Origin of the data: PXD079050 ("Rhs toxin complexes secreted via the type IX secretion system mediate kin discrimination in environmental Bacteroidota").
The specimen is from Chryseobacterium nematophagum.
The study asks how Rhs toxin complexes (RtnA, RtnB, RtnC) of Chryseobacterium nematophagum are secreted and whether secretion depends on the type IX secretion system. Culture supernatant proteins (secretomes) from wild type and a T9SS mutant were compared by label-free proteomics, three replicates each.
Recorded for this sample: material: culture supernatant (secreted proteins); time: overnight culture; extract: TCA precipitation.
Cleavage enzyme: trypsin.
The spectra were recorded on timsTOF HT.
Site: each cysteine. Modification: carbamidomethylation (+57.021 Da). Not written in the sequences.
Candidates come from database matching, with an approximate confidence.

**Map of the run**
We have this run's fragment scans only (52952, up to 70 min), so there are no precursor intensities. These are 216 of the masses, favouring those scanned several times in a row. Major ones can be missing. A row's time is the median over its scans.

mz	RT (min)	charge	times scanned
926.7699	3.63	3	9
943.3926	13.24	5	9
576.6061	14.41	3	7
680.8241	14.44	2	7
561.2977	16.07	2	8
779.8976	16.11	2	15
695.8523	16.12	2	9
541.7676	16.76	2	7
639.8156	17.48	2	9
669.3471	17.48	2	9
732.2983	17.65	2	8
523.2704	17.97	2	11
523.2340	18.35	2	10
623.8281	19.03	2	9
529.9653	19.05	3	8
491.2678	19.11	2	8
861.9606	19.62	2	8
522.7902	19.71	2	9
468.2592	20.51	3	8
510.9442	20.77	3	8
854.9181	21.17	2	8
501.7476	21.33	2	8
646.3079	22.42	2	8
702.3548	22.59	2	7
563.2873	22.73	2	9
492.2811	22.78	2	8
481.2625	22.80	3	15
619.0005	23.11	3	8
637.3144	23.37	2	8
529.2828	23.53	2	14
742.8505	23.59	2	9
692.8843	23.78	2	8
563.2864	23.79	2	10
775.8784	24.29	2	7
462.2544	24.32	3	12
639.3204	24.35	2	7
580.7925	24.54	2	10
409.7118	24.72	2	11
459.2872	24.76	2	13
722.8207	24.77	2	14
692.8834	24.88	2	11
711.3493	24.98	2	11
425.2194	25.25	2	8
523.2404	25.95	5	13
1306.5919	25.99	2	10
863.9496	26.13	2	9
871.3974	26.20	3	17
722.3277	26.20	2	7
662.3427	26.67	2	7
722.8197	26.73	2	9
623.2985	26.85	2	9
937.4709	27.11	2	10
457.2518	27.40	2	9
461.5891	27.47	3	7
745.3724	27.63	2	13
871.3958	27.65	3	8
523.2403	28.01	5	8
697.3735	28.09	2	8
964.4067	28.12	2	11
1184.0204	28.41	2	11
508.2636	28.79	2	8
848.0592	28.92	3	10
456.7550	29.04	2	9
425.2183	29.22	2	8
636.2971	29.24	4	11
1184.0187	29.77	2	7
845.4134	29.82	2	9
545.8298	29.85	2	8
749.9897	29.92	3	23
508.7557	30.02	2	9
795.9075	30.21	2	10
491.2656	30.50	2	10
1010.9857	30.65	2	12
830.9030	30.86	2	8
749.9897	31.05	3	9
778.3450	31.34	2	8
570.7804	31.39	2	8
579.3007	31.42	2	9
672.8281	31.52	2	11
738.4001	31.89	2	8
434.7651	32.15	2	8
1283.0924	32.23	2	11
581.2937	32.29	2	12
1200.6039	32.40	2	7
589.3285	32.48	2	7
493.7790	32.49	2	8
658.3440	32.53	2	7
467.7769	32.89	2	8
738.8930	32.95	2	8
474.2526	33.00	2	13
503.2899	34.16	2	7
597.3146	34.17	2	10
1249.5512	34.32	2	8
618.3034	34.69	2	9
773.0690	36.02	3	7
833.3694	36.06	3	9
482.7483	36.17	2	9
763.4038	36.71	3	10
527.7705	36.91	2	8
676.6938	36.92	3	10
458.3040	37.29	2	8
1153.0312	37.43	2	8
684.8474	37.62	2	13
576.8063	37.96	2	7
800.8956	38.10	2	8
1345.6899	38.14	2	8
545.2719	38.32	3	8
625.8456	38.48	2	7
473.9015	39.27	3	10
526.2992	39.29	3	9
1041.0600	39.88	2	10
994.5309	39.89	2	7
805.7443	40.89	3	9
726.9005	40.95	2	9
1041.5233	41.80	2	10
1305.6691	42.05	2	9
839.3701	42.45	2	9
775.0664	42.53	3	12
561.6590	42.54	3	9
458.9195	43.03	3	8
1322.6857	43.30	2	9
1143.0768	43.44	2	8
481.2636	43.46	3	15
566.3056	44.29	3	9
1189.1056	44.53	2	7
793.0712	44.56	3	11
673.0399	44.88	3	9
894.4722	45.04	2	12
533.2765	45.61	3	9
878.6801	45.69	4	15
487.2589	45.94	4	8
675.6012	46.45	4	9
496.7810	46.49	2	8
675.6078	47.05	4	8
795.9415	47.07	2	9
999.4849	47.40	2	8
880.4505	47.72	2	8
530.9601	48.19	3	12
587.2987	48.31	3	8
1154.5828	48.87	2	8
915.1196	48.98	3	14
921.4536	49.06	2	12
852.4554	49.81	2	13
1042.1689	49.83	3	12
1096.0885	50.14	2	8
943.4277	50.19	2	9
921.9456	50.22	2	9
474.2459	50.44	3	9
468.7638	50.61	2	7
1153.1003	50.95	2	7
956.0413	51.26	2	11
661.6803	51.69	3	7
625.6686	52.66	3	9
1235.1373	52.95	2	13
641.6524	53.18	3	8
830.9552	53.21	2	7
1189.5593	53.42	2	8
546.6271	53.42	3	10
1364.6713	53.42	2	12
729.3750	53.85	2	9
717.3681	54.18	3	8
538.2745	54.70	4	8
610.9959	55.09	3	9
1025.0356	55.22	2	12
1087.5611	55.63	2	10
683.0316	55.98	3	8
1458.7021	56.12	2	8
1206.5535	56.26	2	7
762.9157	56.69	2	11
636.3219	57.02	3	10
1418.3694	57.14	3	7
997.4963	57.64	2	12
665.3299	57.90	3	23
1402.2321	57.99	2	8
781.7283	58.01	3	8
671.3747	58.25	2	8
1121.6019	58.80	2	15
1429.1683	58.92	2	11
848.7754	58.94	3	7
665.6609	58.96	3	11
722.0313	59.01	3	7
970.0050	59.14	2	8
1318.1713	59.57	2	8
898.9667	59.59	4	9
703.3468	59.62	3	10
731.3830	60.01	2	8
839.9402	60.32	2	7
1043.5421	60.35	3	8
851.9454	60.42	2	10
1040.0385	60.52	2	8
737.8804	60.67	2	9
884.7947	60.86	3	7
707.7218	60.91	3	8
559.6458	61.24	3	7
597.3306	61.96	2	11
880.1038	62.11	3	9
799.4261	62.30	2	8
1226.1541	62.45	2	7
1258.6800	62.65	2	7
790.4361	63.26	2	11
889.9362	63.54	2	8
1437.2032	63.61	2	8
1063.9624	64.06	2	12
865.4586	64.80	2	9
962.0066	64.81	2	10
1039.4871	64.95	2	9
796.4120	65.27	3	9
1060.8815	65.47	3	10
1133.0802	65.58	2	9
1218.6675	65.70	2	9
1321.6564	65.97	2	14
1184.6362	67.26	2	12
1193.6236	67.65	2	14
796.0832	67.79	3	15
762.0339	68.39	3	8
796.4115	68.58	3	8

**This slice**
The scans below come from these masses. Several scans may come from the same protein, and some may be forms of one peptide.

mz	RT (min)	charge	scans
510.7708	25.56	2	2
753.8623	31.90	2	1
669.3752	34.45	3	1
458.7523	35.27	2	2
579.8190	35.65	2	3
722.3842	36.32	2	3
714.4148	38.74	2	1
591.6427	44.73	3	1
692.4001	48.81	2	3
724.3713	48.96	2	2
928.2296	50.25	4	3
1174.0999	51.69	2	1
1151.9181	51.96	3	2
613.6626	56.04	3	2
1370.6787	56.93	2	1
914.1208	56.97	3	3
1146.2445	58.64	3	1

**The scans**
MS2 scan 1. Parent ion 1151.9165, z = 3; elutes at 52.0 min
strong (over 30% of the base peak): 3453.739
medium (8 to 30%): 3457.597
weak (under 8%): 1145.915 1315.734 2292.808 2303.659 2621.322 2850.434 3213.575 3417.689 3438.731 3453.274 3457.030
Peak identities: 1315.734 (y12), 2621.322 (y25), 2850.434 (y27 +TQ), 1145.915 (precursor-H2O^3), 3453.739 (precursor)
Candidates:
1. QLTFNTQSNNQYAAGTLTNAPFAPIALTDKDK (60%)
2. something unlisted (40%)
Protein: PorT family protein (D1632_08980, A0A3M7LCG6), if the peptide is right

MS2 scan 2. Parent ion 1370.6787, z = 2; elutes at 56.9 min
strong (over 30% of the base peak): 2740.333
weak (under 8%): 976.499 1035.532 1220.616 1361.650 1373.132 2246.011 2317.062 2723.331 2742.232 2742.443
Peak identities: 1035.532 (y9), 1361.650 (precursor-H2O^2), 2740.333 (precursor)
Candidates:
1. NSLHEFTQYMNVAAVPSTVFLDEK (60%)
2. something unlisted (40%)
Protein: DUF255 domain-containing protein (D1632_15805, A0A3M7LAG2), if the peptide is right

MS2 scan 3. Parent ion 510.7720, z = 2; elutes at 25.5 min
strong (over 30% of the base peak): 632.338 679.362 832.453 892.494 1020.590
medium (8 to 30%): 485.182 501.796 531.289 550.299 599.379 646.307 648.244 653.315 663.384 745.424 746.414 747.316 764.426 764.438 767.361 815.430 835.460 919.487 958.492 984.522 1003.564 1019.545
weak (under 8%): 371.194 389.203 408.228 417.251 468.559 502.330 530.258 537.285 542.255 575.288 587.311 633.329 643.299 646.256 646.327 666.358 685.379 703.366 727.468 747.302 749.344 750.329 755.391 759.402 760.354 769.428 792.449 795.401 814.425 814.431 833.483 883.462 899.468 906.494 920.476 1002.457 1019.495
Peak identities: 417.251 (y3 +EIR), 531.289 (y4 +N), 632.338 (y5 +T), 745.424 (y6 +I), 832.453 (y7 +S), 919.487 (y8 +S), 389.203 (b4), 815.430 (y7-NH3), 371.194 (b4-H2O)
Candidates:
1. TSSITNEIR (99%)
Protein: Gliding motility lipoprotein GldJ (gldJ, A0A3M7TE84)

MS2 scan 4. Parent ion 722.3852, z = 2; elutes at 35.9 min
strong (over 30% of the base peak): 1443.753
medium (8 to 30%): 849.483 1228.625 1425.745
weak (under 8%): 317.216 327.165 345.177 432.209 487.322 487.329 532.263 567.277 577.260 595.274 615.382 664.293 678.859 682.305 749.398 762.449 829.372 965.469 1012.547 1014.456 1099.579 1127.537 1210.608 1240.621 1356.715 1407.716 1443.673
Peak identities: 317.216 (y3 +IGK), 487.322 (y5 +GL), 615.382 (y7 +GA), 762.449 (y8 +F), 849.483 (y9 +S), 1012.547 (y10 +Y), 1099.579 (y11 +S), 1228.625 (y12 +E), 1356.715 (y13 +K), 678.859 (y13^2), 345.177 (b3 +SKE), 432.209 (b4 +S), 595.274 (b5 +Y), 682.305 (b6 +S), 829.372 (b7 +F), 1014.456 (b10 +GAG), 1127.537 (b11 +L), 1240.621 (b12 +I), 1210.608 (y12-H2O), 327.165 (b3-H2O), 577.260 (b5-H2O), 664.293 (b6-H2O), 567.277 (a5), 1443.753 (precursor)
Candidates:
1. SKESYSFGAGLIGK (99%)
Protein: PorT family protein (D1632_08980, A0A3M7LCG6)

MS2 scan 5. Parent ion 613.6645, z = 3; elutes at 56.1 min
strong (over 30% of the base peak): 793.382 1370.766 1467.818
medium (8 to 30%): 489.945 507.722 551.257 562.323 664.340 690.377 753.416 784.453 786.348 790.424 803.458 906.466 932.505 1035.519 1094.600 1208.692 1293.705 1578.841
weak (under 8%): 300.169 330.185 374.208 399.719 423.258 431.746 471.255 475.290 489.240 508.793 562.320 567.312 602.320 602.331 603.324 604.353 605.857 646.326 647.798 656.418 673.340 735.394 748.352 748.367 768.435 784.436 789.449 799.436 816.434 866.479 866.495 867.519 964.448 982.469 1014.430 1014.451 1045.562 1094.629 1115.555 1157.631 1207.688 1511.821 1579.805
Peak identities: 423.258 (y3 +LYK), 753.416 (y6 +SKD), 866.495 (y7 +I), 1094.600 (y9 +DL), 1207.688 (y10 +L), 604.353 (y10^2), 1370.766 (y11 +Y), 1467.818 (y12 +P), 735.394 (y6-H2O), 1578.841 (y13-H2O), 1579.805 (y13-NH3), 790.424 (y13-NH3^2), 1511.821 (b13-H2O), 374.208 (internal-PYL), 602.320 (internal-PYLDL)
Candidates:
1. ELEPYLDLISKDLYK (95%)
Protein: DUF255 domain-containing protein (D1632_15805, A0A3M7LAG2)

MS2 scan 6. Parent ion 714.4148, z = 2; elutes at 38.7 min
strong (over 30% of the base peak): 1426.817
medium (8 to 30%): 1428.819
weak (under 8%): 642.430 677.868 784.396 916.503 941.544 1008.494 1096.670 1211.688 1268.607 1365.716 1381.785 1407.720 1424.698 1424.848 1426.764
Peak identities: 916.503 (y8)
Candidates:
1. LRLEPGLQFAQR (60%)
2. something unlisted (40%)
Protein: PorT family protein (D1632_08980, A0A3M7LCG6), if the peptide is right

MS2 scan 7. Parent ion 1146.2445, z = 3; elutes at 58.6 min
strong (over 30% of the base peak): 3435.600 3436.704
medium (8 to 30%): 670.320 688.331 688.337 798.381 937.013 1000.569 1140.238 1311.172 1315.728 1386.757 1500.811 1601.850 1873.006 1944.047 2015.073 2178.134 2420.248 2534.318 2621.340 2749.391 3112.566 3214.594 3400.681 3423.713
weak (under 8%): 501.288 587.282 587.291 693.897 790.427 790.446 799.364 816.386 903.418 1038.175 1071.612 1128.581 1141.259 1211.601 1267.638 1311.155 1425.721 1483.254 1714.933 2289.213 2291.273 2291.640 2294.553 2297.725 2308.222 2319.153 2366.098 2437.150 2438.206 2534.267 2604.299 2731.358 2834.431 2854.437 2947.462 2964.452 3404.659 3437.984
Peak identities: 790.427 (y7), 1000.569 (y9 +PI), 1071.612 (y10 +A), 1315.728 (y12 +PF), 1386.757 (y13 +A), 693.897 (y13^2), 1500.811 (y14 +N), 1601.850 (y15 +T), 1714.933 (y16 +L), 1873.006 (y18 +GT), 937.013 (y18^2), 1944.047 (y19 +A), 2015.073 (y20 +A), 2178.134 (y21 +Y), 2420.248 (y23 +NQ), 2534.267 (y24 +N), 1267.638 (y24^2), 2621.340 (y25 +S), 1311.172 (y25^2), 2749.391 (y26 +Q), 1425.721 (y27^2 +T), 2964.452 (y28 +N), 587.282 (b5), 688.331 (b6 +T), 816.386 (b7 +Q), 903.418 (b8 +S), 2366.098 (b22), 2437.150 (b23 +A), 2289.213 (y22-NH3), 2604.299 (y25-NH3), 2731.358 (y26-H2O), 2947.462 (y28-NH3), 670.320 (b6-H2O), 798.381 (b7-H2O), 799.364 (b7-NH3), 1140.238 (precursor-H2O^3), 3436.704 (precursor)
Candidates:
1. [-17.0265]-QLTFNTQSNNQYAAGTLTNAPFAPIALTDKDK (99%)
Protein: PorT family protein (D1632_08980, A0A3M7LCG6)

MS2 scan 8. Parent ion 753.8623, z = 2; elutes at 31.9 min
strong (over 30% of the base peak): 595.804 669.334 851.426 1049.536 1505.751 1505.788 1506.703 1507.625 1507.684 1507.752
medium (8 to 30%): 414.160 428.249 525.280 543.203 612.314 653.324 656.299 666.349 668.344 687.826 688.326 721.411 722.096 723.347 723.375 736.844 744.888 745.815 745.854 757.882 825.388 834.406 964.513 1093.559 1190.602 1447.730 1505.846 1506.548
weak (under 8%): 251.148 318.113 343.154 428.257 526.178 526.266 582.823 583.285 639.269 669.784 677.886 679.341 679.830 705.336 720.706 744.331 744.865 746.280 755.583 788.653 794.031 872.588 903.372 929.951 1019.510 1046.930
Peak identities: 666.349 (y5), 723.375 (y6 +G), 851.426 (y7 +Q), 964.513 (y8 +I), 1093.559 (y9 +E), 1190.602 (y10 +P), 595.804 (y10^2), 653.324 (y11^2 +D), 414.160 (b4), 543.203 (b5 +E), 656.299 (b6 +I), 834.406 (y7-NH3), 526.178 (b5-NH3), 639.269 (b6-NH3), 744.865 (precursor-H2O^2), 1506.703 (precursor)
Candidates:
1. SNDPEIQGYINEK (99%)
Protein: Gliding motility lipoprotein GldJ (gldJ, A0A3M7TE84)

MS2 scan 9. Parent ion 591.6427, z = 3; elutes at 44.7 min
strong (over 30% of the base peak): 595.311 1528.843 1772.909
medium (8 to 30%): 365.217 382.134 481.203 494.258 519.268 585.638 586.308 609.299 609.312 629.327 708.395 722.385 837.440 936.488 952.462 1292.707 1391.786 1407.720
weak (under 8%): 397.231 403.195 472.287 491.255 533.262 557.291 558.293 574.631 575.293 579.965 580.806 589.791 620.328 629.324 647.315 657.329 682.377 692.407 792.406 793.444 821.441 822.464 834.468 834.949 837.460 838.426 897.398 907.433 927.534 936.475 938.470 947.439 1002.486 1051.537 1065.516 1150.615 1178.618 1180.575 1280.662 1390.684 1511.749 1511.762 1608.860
Peak identities: no assignments
Candidates: none found

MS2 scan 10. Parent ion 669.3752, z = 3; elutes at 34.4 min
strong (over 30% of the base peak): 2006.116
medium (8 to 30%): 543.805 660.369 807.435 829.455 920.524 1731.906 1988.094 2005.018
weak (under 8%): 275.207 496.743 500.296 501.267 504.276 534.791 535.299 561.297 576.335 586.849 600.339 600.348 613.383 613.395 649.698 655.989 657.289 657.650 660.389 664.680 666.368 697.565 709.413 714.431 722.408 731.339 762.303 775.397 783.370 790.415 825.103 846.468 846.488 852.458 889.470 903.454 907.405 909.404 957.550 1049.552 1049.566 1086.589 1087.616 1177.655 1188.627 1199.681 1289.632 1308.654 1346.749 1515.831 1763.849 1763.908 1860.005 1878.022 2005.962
Peak identities: 275.207 (y2 +KK), 504.276 (y4 +ND), 561.297 (y5 +G), 660.369 (y6 +V), 807.435 (y7 +F), 920.524 (y8 +I), 1049.566 (y9 +E), 1177.655 (y10 +K), 500.296 (b4), 613.383 (b5 +L), 714.431 (b6 +T), 829.455 (b7 +D), 957.550 (b8 +K), 1086.589 (b9 +E), 543.805 (b9^2), 1199.681 (b10 +I), 600.339 (b10^2), 1346.749 (b11 +F), 1731.906 (b15), 1860.005 (b16 +K), 790.415 (y7-NH3), 534.791 (b9-H2O^2), 2006.116 (precursor)
Candidates:
1. RPVFLTDKEIFVGNDKK (99%)
Protein: Arsenate reductase family protein (D1631_09200, A0A3M7TJQ5)

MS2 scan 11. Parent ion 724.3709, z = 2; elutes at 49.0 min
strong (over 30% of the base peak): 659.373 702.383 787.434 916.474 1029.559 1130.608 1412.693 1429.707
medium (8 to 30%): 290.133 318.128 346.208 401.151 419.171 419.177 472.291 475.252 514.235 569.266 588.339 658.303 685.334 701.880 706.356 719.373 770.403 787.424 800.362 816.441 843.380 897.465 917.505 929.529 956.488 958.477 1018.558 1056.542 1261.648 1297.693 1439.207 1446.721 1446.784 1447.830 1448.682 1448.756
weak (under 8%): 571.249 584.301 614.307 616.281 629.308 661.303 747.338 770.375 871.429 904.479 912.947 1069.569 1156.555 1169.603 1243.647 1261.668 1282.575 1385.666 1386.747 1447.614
Peak identities: 346.208 (y3 +AQK), 475.252 (y4 +E), 588.339 (y5 +L), 659.373 (y6 +A), 787.434 (y7 +Q), 916.474 (y8 +E), 1029.559 (y9 +I), 1130.608 (y10 +T), 1261.648 (y11 +M), 318.128 (b2 +WM), 419.177 (b3 +T), 661.303 (b5 +IE), 770.403 (y7-NH3), 1243.647 (y11-H2O), 843.380 (b7-NH3), 290.133 (a2)
Candidates:
1. WMTIEQALEAQK (99%)
Protein: DUF255 domain-containing protein (D1632_15805, A0A3M7LAG2)

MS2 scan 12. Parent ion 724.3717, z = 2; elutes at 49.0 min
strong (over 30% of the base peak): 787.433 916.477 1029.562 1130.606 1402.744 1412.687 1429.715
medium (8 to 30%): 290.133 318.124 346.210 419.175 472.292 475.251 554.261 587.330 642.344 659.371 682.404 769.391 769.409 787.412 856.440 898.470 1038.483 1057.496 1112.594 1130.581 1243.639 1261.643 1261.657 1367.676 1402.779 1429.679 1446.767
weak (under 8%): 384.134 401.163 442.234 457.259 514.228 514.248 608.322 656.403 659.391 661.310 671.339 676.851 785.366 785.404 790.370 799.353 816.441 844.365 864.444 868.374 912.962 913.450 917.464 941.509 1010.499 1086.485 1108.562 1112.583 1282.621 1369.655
Same precursor as scan 11 and at about the same time. Recurring here: scan 11's y3, y4, y6, y7, y8, y9, y10 and y11.
Peak identities: 346.210 (y3 +AQK), 475.251 (y4 +E), 659.371 (y6 +AL), 787.433 (y7 +Q), 916.477 (y8 +E), 1029.562 (y9 +I), 1130.606 (y10 +T), 1261.643 (y11 +M), 318.124 (b2 +WM), 419.175 (b3 +T), 661.310 (b5 +IE), 642.344 (y6-NH3), 769.409 (y7-H2O), 898.470 (y8-H2O), 1112.594 (y10-H2O), 1243.639 (y11-H2O), 401.163 (b3-H2O), 514.248 (b4-H2O), 290.133 (a2), 442.234 (internal-IEQA)
Candidates:
1. WMTIEQALEAQK (99%)
Protein: DUF255 domain-containing protein (D1632_15805, A0A3M7LAG2)

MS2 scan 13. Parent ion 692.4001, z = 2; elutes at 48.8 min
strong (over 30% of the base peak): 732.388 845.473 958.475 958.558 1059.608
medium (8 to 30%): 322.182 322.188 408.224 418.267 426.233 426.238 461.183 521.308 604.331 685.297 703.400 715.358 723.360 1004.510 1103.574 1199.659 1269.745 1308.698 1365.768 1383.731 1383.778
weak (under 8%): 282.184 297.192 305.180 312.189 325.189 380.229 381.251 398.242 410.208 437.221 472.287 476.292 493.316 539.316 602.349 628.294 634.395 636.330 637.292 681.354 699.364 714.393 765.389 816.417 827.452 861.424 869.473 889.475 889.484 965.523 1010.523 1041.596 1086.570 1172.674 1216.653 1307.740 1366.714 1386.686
Peak identities: 305.180 (y3 +SAK), 418.267 (y4 +L), 604.331 (y6 +GE), 732.388 (y7 +Q), 845.473 (y8 +L), 958.558 (y9 +I), 1059.608 (y10 +T), 1172.674 (y11 +I), 1269.745 (y12 +P), 325.189 (b4), 426.233 (b5 +T), 539.316 (b6 +I), 715.358 (y7-NH3), 827.452 (y8-H2O), 1041.596 (y10-H2O), 408.224 (b5-H2O), 521.308 (b6-H2O), 634.395 (b7-H2O), 297.192 (a4), 398.242 (a5), 1383.778 (precursor), 312.189 (internal-PIT)
Candidates:
1. GGPITILQGELSAK (99%)
Protein: DUF255 domain-containing protein (D1632_15805, A0A3M7LAG2)

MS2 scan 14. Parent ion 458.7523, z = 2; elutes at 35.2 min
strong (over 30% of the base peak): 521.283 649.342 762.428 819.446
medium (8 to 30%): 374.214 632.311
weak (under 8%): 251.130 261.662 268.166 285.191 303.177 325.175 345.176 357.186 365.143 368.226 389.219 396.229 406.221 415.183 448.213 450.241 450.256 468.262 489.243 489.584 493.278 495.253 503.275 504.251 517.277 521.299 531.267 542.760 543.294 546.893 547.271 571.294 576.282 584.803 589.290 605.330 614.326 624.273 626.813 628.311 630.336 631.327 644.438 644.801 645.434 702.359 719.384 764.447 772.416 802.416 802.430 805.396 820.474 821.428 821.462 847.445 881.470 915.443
Peak identities: 303.177 (y2 +QR), 374.214 (y3 +A), 521.283 (y4 +F), 649.342 (y5 +Q), 325.175 (y5^2), 762.428 (y6 +L), 819.446 (y7 +G), 268.166 (b3 +PGL), 396.229 (b4 +Q), 543.294 (b5 +F), 614.326 (b6 +A), 357.186 (y3-NH3), 503.275 (y4-H2O), 504.251 (y4-NH3), 632.311 (y5-NH3), 802.416 (y7-NH3), 368.226 (a4), 450.241 (precursor-NH3^2), 389.219 (internal-LQF)
Candidates:
1. PGLQFAQR (99%)
Protein: PorT family protein (D1632_08980, A0A3M7LCG6)

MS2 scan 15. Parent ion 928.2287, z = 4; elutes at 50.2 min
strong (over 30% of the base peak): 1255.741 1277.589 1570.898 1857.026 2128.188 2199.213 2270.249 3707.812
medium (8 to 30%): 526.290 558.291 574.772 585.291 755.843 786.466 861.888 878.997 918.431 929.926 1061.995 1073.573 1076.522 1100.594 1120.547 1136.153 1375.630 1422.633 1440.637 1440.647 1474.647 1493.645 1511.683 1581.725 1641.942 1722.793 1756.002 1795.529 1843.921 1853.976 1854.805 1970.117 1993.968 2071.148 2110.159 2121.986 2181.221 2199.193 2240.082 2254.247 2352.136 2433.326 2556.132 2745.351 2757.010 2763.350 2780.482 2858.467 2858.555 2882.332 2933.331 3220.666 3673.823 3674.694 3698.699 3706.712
Peak identities: 1255.741 (y11), 1570.898 (y14 +PFA), 1641.942 (y15 +A), 1756.002 (y16 +N), 1857.026 (y17 +T), 1970.117 (y18 +L), 2071.148 (y19 +T), 2128.188 (y20 +G), 2199.213 (y21 +A), 2270.249 (y22 +A), 2433.326 (y23 +Y), 3220.666 (y30), 1277.589 (b11), 1440.637 (b12 +Y), 1511.683 (b13 +A), 2110.159 (y20-H2O), 2181.221 (y21-H2O), 1422.633 (b12-H2O), 1493.645 (b13-H2O), 1722.793 (b16-H2O), 2121.986 (b20-H2O)
Candidates:
1. QLTFNTQSNNQ[+0.9840]YAAGTLTNAPFAPIALTDKDKVR (25%)
2. QLTFNTQSNNQYAAGTLTNAPFAPIALTDKDKVR as its M+1 isotope (25%)
3. Q[+0.9840]LTFNTQSNNQYAAGTLTNAPFAPIALTDKDKVR (10%)
4. QLTFNTQ[+0.9840]SNNQYAAGTLTNAPFAPIALTDKDKVR (5%)
5. something unlisted (35%)
Protein: PorT family protein (D1632_08980, A0A3M7LCG6), if the peptide is right

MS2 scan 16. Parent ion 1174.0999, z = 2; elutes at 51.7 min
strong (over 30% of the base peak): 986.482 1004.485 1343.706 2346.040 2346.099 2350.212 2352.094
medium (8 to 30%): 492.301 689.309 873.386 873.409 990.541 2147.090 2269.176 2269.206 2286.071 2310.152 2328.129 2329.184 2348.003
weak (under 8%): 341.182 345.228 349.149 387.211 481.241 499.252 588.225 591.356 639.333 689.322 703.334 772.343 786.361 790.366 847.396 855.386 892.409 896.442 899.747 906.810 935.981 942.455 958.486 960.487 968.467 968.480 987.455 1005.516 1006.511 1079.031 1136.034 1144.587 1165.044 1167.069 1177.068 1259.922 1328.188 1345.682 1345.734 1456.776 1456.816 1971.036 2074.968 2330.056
Peak identities: 345.228 (y3 +VAR), 492.301 (y4 +F), 591.356 (y5 +V), 990.541 (y9), 1343.706 (y13), 1456.776 (y14 +I), 2147.090 (y22), 689.309 (b8), 790.366 (b9 +T), 1004.485 (b11 +TI), 341.182 (b4-H2O), 499.252 (b6-H2O), 772.343 (b9-H2O), 873.386 (b10-H2O), 986.482 (b11-H2O)
Candidates:
1. SLTGSAGDTTIPNAAGNLDVFVAR (90%)
Protein: T9SS C-terminal target domain-containing protein (D1632_17135, A0A3M7L7G4)

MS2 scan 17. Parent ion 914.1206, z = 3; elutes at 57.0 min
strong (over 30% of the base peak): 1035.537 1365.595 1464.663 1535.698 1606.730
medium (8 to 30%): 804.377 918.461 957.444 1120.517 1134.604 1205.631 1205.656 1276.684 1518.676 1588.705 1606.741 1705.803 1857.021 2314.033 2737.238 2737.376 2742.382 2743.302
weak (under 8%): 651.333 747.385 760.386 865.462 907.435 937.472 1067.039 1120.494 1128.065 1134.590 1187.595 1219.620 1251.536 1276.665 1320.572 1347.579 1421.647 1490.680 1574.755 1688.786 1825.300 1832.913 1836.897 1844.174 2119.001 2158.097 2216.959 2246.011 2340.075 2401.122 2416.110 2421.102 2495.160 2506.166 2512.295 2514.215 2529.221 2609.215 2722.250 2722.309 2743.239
Peak identities: 651.333 (y5), 1035.537 (y9), 1134.604 (y10 +V), 1205.631 (y11 +A), 1276.684 (y12 +A), 957.444 (b8), 1120.517 (b9 +Y), 1251.536 (b10 +M), 1365.595 (b11 +N), 1464.663 (b12 +V), 1535.698 (b13 +A), 1606.730 (b14 +A), 1705.803 (b15 +V), 1347.579 (b11-H2O), 1518.676 (b13-NH3), 1588.705 (b14-H2O), 1688.786 (b15-NH3)
Candidates:
1. NSLHEFTQYMNVAAVPSTVFLDEK (90%)
Protein: DUF255 domain-containing protein (D1632_15805, A0A3M7LAG2)

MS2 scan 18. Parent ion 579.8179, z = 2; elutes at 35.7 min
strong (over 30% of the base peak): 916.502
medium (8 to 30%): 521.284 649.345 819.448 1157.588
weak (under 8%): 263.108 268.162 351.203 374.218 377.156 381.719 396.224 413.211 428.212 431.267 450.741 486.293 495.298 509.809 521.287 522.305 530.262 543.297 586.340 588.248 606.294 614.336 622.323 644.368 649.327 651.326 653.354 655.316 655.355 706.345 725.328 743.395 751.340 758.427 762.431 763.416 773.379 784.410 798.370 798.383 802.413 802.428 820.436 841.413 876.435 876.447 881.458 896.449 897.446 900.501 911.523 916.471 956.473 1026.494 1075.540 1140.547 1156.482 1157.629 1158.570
Relative to scan 14, this peptide measures about 242.13 Da heavier. The peaks in common include that scan's y3, y4, y5, y6 and y7.
Peak identities: 374.218 (y3 +AQR), 521.284 (y4 +F), 649.345 (y5 +Q), 762.431 (y6 +L), 381.719 (y6^2), 819.448 (y7 +G), 916.502 (y8 +P), 802.428 (y7-NH3), 396.224 (internal-PGLQ), 543.297 (internal-PGLQF), 614.336 (internal-PGLQFA)
Candidates:
1. LEPGLQFAQR (99%)
Protein: PorT family protein (D1632_08980, A0A3M7LCG6)

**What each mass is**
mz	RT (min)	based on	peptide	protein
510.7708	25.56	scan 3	TSSITNEIR	gldJ
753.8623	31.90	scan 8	SNDPEIQGYINEK	gldJ
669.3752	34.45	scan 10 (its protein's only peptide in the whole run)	RPVFLTDKEIFVGNDKK	Arsenate reductase family protein (A0A3M7TJQ5) (rests on one peptide)
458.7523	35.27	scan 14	PGLQFAQR	PorT family protein (A0A3M7LCG6)
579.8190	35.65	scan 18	LEPGLQFAQR	PorT family protein (A0A3M7LCG6)
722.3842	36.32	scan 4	SKESYSFGAGLIGK	PorT family protein (A0A3M7LCG6)
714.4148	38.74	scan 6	LRLEPGLQFAQR (uncertain)	PorT family protein (A0A3M7LCG6), if the peptide is right
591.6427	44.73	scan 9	not assigned	-
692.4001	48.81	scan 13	GGPITILQGELSAK	DUF255 domain-containing protein (A0A3M7LAG2)
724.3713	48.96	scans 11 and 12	WMTIEQALEAQK	DUF255 domain-containing protein (A0A3M7LAG2)
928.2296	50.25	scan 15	QLTFNTQSNNQ[+0.9840]YAAGTLTNAPFAPIALTDKDKVR (only a guess)	PorT family protein (A0A3M7LCG6), if the peptide is right
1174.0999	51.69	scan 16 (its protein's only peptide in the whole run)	SLTGSAGDTTIPNAAGNLDVFVAR	T9SS C-terminal target domain-containing protein (A0A3M7L7G4) (rests on one peptide)
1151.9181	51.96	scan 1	QLTFNTQSNNQYAAGTLTNAPFAPIALTDKDK (uncertain)	PorT family protein (A0A3M7LCG6), if the peptide is right
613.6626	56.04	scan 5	ELEPYLDLISKDLYK	DUF255 domain-containing protein (A0A3M7LAG2)
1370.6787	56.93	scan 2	NSLHEFTQYMNVAAVPSTVFLDEK (uncertain)	DUF255 domain-containing protein (A0A3M7LAG2), if the peptide is right
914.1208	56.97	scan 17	NSLHEFTQYMNVAAVPSTVFLDEK	DUF255 domain-containing protein (A0A3M7LAG2)
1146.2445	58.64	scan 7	[-17.0265]-QLTFNTQSNNQYAAGTLTNAPFAPIALTDKDK	PorT family protein (A0A3M7LCG6)

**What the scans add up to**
- Scans 3 and 8: 2 peptides of Gliding motility lipoprotein GldJ (gldJ, A0A3M7TE84). These scans cover residues 219-231 and 476-484 of its 533 residues.
- Scans 4, 7, 14 and 18: 4 peptides of PorT family protein (D1632_08980, A0A3M7LCG6). These scans cover residues 73-86 and 97-138 of its 260 residues. Scans 1, 6 and 15 may belong here too.
- Scans 5, 11, 12, 13 and 17: 4 peptides of DUF255 domain-containing protein (D1632_15805, A0A3M7LAG2). These scans cover residues 22-33 and 104-156 of its 177 residues. Scan 2 may belong here too.